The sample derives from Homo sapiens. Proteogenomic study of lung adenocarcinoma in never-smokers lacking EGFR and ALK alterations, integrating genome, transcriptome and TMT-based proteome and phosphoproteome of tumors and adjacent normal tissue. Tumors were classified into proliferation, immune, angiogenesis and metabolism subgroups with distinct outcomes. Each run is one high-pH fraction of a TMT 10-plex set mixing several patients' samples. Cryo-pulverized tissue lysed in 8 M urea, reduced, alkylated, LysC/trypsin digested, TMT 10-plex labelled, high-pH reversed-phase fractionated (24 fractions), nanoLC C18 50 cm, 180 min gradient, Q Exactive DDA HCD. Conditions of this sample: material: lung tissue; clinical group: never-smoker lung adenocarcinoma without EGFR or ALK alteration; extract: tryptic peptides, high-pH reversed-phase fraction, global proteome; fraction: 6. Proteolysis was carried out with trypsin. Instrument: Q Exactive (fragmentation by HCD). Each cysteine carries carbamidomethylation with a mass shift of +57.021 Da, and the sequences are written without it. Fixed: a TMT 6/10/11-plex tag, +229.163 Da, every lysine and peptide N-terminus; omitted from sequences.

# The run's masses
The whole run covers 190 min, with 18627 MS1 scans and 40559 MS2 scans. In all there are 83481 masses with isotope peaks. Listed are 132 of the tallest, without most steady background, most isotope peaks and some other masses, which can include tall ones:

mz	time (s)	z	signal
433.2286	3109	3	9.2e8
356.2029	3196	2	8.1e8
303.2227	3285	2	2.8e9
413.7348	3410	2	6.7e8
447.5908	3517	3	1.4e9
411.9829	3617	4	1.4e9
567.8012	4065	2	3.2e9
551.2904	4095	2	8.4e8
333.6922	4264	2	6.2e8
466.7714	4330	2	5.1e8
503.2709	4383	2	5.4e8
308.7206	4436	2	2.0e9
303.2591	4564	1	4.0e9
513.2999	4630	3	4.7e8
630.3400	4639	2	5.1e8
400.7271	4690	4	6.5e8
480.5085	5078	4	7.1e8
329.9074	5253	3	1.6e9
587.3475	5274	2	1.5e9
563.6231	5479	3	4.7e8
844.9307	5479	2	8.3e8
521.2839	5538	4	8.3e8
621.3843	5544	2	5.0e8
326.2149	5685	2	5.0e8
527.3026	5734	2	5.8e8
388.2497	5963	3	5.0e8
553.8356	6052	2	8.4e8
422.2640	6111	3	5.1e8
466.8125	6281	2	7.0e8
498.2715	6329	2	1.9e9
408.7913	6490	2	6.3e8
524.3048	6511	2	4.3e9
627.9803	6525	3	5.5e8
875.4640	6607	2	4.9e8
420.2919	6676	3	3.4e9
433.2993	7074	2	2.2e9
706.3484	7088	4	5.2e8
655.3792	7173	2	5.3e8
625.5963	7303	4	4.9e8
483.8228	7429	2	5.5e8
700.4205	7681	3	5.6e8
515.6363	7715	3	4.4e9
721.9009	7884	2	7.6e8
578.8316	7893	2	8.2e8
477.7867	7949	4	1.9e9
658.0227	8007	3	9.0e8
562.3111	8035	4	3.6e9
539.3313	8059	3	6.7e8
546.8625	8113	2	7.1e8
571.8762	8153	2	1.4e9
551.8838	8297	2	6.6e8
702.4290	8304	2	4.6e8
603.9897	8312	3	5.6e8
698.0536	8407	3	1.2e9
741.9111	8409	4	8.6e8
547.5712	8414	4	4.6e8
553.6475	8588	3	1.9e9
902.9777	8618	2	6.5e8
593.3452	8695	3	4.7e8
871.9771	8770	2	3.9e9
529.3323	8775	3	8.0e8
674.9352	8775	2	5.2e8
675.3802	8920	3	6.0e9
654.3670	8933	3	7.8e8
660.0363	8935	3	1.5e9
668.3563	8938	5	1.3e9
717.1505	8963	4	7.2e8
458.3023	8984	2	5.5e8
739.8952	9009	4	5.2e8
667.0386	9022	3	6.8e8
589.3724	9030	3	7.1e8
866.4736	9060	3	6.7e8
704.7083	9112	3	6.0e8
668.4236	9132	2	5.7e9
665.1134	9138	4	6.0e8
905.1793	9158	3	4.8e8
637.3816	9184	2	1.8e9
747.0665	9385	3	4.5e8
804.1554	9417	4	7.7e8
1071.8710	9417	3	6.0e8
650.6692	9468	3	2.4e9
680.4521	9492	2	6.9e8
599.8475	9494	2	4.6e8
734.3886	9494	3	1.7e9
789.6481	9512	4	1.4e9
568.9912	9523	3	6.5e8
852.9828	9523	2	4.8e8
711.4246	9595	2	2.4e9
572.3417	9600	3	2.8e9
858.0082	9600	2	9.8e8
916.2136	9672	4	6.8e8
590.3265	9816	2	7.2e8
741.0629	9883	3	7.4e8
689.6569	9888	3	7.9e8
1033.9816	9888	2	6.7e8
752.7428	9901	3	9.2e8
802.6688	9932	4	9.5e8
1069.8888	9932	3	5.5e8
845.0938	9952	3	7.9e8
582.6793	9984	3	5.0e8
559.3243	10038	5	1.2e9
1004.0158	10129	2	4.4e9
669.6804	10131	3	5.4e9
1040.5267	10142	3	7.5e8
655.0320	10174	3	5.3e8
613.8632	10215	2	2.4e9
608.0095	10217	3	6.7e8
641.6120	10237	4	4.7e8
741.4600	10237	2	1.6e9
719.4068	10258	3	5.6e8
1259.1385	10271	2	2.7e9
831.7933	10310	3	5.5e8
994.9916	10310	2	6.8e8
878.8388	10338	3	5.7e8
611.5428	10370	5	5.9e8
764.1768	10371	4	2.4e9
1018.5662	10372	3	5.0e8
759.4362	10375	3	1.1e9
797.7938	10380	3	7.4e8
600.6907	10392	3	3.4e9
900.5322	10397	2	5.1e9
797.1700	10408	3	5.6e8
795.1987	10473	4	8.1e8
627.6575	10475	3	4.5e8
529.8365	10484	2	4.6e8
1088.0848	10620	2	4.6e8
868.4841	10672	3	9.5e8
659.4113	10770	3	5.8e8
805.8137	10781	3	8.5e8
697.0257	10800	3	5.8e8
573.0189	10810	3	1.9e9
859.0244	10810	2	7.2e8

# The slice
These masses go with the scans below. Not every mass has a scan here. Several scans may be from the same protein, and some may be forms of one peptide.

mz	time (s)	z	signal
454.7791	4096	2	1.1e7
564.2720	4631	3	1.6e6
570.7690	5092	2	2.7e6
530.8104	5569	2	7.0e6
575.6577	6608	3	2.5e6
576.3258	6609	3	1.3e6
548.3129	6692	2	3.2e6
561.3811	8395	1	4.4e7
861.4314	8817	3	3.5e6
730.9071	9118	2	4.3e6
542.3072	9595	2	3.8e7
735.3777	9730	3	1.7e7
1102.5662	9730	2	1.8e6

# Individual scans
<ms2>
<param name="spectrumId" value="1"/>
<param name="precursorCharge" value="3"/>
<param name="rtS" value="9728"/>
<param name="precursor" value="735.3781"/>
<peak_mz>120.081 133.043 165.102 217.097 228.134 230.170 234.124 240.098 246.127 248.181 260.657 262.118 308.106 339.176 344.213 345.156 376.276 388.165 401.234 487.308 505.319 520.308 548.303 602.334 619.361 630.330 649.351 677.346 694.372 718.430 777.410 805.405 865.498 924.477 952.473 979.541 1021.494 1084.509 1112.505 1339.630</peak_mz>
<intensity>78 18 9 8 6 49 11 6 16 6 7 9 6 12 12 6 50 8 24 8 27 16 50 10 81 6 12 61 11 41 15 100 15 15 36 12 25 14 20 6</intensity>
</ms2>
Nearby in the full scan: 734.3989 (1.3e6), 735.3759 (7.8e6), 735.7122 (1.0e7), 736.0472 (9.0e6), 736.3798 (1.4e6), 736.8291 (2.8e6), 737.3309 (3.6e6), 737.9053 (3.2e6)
First choice: NGFEQFCINFVNEK (confidence 0.99)
Protein: Unconventional myosin-If (MYO1F, O00160) (or a close relative)
Identified fragments:
y1 376.276
y2 505.319
y3 619.361
y4 718.430
y5 865.498
y6 979.541
b1 344.213
b2 401.234
b3 548.303
b4 677.346
b5 805.405
b6 952.473
b7 1112.505
b9 1339.630
y2-H2O 487.308
y3-NH3 602.334
a3 520.308
a4 649.351
a5 777.410
a6 924.477
a7 1084.509
internal IN 228.134
internal NF-CO 234.124
internal NF 262.118
internal FC 308.106
internal CIN 388.165
imm(F) 120.081
imm(C(cam)) 133.043
whole tag 230.170

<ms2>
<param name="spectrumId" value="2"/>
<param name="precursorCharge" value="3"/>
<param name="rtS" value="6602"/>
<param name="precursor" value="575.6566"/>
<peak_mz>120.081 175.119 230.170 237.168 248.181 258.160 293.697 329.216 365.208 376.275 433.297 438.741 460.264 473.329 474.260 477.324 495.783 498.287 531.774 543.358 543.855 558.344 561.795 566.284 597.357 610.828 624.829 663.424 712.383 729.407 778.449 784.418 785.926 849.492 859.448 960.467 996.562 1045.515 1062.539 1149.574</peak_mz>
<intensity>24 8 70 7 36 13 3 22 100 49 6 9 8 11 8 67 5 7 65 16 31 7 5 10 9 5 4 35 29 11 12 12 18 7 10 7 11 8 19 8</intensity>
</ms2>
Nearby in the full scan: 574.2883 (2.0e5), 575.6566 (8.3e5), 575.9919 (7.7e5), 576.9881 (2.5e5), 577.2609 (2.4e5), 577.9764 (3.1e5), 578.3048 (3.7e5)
First choice: ERVDFADSVTK (confidence 0.98)
Protein: Unconventional myosin-If (MYO1F, O00160)
Identified fragments:
y1 376.275
y2 477.324
y4 663.424
y5 778.449
y6 849.492
y7 996.562
b2++ 258.160
b4 729.407
b4++ 365.208
b5++ 438.741
b6++ 474.260
b7 1062.539
b7++ 531.774
b8 1149.574
b9++ 624.829
b2-NH3 498.287
b3-NH3 597.357
b4-NH3 712.383
b5-NH3 859.448
b7-NH3 1045.515
b8-H2O++ 566.284
imm(F) 120.081
whole tag 230.170

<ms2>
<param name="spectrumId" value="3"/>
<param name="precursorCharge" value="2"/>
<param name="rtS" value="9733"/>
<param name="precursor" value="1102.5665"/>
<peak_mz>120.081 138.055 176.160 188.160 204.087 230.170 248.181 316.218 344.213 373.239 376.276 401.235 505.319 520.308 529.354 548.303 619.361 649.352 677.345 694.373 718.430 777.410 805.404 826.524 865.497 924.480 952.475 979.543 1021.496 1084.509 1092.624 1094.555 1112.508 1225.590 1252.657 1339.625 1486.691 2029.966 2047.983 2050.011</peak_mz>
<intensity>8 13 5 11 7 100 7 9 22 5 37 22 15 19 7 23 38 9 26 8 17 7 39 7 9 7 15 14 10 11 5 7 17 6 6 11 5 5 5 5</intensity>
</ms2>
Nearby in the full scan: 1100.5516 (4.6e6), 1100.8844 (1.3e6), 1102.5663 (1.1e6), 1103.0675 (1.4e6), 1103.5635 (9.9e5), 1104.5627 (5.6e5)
Same neutral mass as scan 1, at another charge and at about the same time. The peaks in common include that scan's b7, b9, y1, y2, y3, y4, y5 and y6.
First choice: NGFEQFCINFVNEK (confidence 0.99)
Protein: Unconventional myosin-If (MYO1F, O00160) (or a close relative)
Identified fragments:
y1 376.276
y2 505.319
y3 619.361
y4 718.430
y5 865.497
y6 979.543
y7 1092.624
y8 1252.657
b1 344.213
b2 401.235
b3 548.303
b4 677.345
b5 805.404
b6 952.475
b7 1112.508
b8 1225.590
b9 1339.625
b10 1486.691
a1 316.218
a2 373.239
a3 520.308
a4 649.352
a5 777.410
a6 924.480
a7 1084.509
imm(F) 120.081
whole tag 230.170

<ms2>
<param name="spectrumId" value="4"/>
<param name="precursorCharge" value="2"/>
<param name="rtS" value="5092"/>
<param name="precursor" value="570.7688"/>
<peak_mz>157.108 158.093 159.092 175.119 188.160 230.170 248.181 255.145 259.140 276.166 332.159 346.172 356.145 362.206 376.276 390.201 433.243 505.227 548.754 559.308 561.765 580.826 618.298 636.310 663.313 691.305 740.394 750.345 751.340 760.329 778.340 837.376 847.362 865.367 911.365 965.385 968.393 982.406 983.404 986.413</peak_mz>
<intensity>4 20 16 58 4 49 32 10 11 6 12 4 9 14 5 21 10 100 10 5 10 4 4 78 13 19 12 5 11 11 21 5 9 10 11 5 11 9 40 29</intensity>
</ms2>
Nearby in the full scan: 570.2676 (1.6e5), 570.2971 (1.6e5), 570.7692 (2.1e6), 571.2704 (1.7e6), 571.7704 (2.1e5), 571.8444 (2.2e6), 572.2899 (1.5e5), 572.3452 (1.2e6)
First choice: CDWSSTR (confidence 0.99)
Protein: Integrin alpha-V (ITGAV, P06756)
Identified fragments:
y1 175.119
y2 276.166
y5 636.310
y6 751.340
b1 390.201
b2 505.227
b3 691.305
b4 778.340
b5 865.367
y1-H2O 157.108
y1-NH3 158.093
y2-NH3 259.140
y3-NH3 346.172
y5-H2O 618.298
b4-H2O 760.329
b5-H2O 847.362
a1 362.206
a3 663.313
a4 750.345
a5 837.376
p-H2O++ 561.765
imm(W) 159.092
whole tag 230.170

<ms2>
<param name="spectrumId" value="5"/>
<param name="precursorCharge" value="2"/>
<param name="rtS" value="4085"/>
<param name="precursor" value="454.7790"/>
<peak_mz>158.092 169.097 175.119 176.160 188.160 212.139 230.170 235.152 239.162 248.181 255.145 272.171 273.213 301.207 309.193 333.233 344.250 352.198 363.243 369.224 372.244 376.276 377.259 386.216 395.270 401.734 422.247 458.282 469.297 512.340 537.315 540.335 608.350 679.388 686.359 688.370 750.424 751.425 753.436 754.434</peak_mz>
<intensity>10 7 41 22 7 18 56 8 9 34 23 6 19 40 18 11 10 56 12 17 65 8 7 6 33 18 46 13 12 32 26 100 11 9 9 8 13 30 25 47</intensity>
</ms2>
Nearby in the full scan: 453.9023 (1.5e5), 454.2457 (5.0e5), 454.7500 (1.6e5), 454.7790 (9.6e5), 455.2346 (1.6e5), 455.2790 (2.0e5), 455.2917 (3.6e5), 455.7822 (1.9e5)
First choice: AAPAPPR (confidence 0.99)
Protein: Unconventional myosin-If (MYO1F, O00160) (or a close relative)
Identified fragments:
y1 175.119
y2 272.171
y3 369.224
y5 537.315
y6 608.350
b1 301.207
b2 372.244
b3 469.297
b4 540.335
y1-NH3 158.092
y2-NH3 255.145
y3-NH3 352.198
y4-H2O 422.247
a1 273.213
a2 344.250
a4 512.340
internal AP 169.097
whole tag 230.170

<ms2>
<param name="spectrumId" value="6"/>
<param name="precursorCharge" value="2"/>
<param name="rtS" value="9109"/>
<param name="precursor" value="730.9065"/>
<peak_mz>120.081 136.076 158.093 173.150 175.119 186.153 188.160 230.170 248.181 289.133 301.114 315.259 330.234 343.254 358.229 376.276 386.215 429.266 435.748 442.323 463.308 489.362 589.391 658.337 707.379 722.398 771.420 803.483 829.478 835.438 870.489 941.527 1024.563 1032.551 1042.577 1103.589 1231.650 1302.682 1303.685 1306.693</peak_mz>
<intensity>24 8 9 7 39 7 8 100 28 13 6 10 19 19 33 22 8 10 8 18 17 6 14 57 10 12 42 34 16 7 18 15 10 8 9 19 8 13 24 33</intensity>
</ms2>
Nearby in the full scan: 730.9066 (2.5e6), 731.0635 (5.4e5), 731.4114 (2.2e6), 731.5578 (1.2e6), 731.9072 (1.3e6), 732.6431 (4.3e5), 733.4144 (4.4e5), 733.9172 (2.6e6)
First choice: QANDLVATLMR (confidence 0.99)
Protein: Unconventional myosin-If (MYO1F, O00160)
Identified fragments:
y1 175.119
y7 803.483
y9 1032.551
y10 1103.589
b1 358.229
b2 429.266
b4 658.337
b5 771.420
b6 870.489
b7 941.527
b8 1042.577
y1-NH3 158.093
y2-NH3 289.133
b8-H2O 1024.563
a1 330.234
p-NH3++ 722.398
internal AND 301.114
whole tag 230.170

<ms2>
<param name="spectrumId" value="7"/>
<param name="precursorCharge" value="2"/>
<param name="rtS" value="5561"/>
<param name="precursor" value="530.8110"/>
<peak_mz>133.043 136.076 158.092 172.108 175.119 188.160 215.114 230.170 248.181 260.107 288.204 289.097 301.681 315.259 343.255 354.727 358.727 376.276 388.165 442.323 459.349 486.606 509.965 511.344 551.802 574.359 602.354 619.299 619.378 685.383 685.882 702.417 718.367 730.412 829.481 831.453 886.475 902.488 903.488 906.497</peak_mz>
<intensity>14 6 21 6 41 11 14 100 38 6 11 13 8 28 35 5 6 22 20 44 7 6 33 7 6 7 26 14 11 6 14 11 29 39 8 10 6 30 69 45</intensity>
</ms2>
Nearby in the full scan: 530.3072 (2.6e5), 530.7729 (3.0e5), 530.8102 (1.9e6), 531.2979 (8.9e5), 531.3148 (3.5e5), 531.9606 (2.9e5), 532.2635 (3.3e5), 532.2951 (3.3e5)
First choice: IVCQVGR (confidence 0.99)
Protein: Integrin alpha-V (ITGAV, P06756)
Identified fragments:
y1 175.119
y5 619.299
y6 718.367
b1 343.255
b2 442.323
b3 602.354
b4 730.412
b5 829.481
y1-NH3 158.092
y2-NH3 215.114
a1 315.259
a3 574.359
a4 702.417
internal VCQ 388.165
imm(C(cam)) 133.043
whole tag 230.170

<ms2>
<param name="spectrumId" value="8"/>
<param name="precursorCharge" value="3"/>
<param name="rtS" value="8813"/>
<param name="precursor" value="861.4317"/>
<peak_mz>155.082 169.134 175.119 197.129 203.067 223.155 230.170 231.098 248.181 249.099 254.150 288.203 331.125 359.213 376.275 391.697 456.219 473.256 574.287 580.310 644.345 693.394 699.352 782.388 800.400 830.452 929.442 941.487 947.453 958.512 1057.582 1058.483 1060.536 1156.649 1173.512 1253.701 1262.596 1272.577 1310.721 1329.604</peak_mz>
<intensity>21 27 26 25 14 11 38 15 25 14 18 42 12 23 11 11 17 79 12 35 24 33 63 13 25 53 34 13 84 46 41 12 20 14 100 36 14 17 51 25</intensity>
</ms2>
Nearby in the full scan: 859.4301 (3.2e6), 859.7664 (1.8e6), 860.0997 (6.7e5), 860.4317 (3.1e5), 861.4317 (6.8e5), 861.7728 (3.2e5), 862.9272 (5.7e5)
First choice: ENPETEEDVGPVVQHIYELR (confidence 0.99)
Protein: Integrin alpha-V (ITGAV, P06756)
Identified fragments:
y1 175.119
y2 288.203
y4 580.310
y5 693.394
y6 830.452
y7 958.512
y8 1057.582
y9 1156.649
y10 1253.701
y11 1310.721
b1 359.213
b2 473.256
b4 699.352
b5 800.400
b6 929.442
b7 1058.483
b8 1173.512
b9 1272.577
b10 1329.604
y7-NH3 941.487
b5-H2O 782.388
internal GP 155.082
internal PV-CO 169.134
internal PV 197.129
internal ET 231.098
internal VGP 254.150
whole tag 230.170

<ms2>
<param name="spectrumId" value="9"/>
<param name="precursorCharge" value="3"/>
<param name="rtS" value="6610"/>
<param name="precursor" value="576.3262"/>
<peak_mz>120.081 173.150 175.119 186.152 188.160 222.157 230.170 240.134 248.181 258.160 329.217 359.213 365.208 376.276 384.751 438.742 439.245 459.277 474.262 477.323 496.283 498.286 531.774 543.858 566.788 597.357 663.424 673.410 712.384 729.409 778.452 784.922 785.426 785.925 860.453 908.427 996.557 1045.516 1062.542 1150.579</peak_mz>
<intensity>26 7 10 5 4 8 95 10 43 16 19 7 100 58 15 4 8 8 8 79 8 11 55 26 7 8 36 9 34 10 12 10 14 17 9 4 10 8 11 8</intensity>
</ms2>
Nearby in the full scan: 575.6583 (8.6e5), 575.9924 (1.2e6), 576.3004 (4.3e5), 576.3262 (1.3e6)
First choice: ERVDFADSVTK selected as M+2 (confidence 0.99)
Protein: Unconventional myosin-If (MYO1F, O00160)
Identified fragments:
y1 376.276
y2 477.323
y4 663.424
y5 778.452
y7 996.557
b1 359.213
b2++ 258.160
b4 729.409
b4++ 365.208
b5++ 438.742
b6++ 474.262
b7 1062.542
b7++ 531.774
b2-NH3 498.286
b3-NH3 597.357
b4-NH3 712.384
b7-NH3 1045.516
imm(F) 120.081
whole tag 230.170
b5++ isotope 439.245

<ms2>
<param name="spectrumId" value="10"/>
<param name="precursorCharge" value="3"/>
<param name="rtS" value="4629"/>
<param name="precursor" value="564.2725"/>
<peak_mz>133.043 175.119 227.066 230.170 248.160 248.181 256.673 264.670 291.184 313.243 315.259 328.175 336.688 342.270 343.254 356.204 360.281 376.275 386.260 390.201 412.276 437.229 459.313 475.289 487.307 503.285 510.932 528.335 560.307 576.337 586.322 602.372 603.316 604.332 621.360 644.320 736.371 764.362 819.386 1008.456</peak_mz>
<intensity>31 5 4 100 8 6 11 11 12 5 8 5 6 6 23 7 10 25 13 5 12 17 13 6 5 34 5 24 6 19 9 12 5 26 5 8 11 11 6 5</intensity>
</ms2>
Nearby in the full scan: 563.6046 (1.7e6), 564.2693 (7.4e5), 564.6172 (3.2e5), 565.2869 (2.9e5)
First choice: no confident match

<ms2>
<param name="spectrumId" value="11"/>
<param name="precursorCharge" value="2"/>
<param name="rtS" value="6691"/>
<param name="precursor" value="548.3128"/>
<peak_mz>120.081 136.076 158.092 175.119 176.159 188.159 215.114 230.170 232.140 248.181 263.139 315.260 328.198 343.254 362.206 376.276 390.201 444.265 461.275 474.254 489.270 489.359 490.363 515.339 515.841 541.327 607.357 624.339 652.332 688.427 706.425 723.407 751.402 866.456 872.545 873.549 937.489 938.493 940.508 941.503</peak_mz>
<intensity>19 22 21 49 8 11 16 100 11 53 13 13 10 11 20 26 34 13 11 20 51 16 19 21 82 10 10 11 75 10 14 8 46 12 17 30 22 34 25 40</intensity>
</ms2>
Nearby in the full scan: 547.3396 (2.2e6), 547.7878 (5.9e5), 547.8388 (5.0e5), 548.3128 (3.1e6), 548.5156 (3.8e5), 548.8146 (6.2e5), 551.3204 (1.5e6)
First choice: CVYVIGR (confidence 0.99)
Protein: Unconventional myosin-If (MYO1F, O00160)
Identified fragments:
y1 175.119
y2 232.140
y5 607.357
y6 706.425
b1 390.201
b2 489.270
b3 652.332
b4 751.402
y1-NH3 158.092
y2-NH3 215.114
y3-NH3 328.198
a1 362.206
a2 461.275
a3 624.339
a4 723.407
imm(Y) 136.076
whole tag 230.170

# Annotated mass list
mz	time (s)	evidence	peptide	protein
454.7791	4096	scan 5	AAPAPPR	MYO1F (or a close relative)
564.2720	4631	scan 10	no label	-
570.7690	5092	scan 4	CDWSSTR	ITGAV
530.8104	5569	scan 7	IVCQVGR	ITGAV
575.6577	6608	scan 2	ERVDFADSVTK	MYO1F
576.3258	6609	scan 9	ERVDFADSVTK selected as M+2	MYO1F
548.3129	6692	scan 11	CVYVIGR	MYO1F
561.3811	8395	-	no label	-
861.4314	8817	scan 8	ENPETEEDVGPVVQHIYELR	ITGAV
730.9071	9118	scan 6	QANDLVATLMR	MYO1F
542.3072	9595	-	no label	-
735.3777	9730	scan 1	NGFEQFCINFVNEK	MYO1F (or a close relative)
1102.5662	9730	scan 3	NGFEQFCINFVNEK	MYO1F (or a close relative)

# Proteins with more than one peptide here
- Scans 1, 2, 3, 5, 6, 9 and 11: 5 peptides of Unconventional myosin-If (MYO1F, O00160). These scans cover residues 396-409, 566-576, 760-770, 788-794 and 945-951 of its 1098 residues. 2 of the peptides could also come from a close relative.
- Scans 4, 7 and 8: 3 peptides of Integrin alpha-V (ITGAV, P06756). These scans cover residues 89-95, 794-813 and 912-918 of its 1048 residues.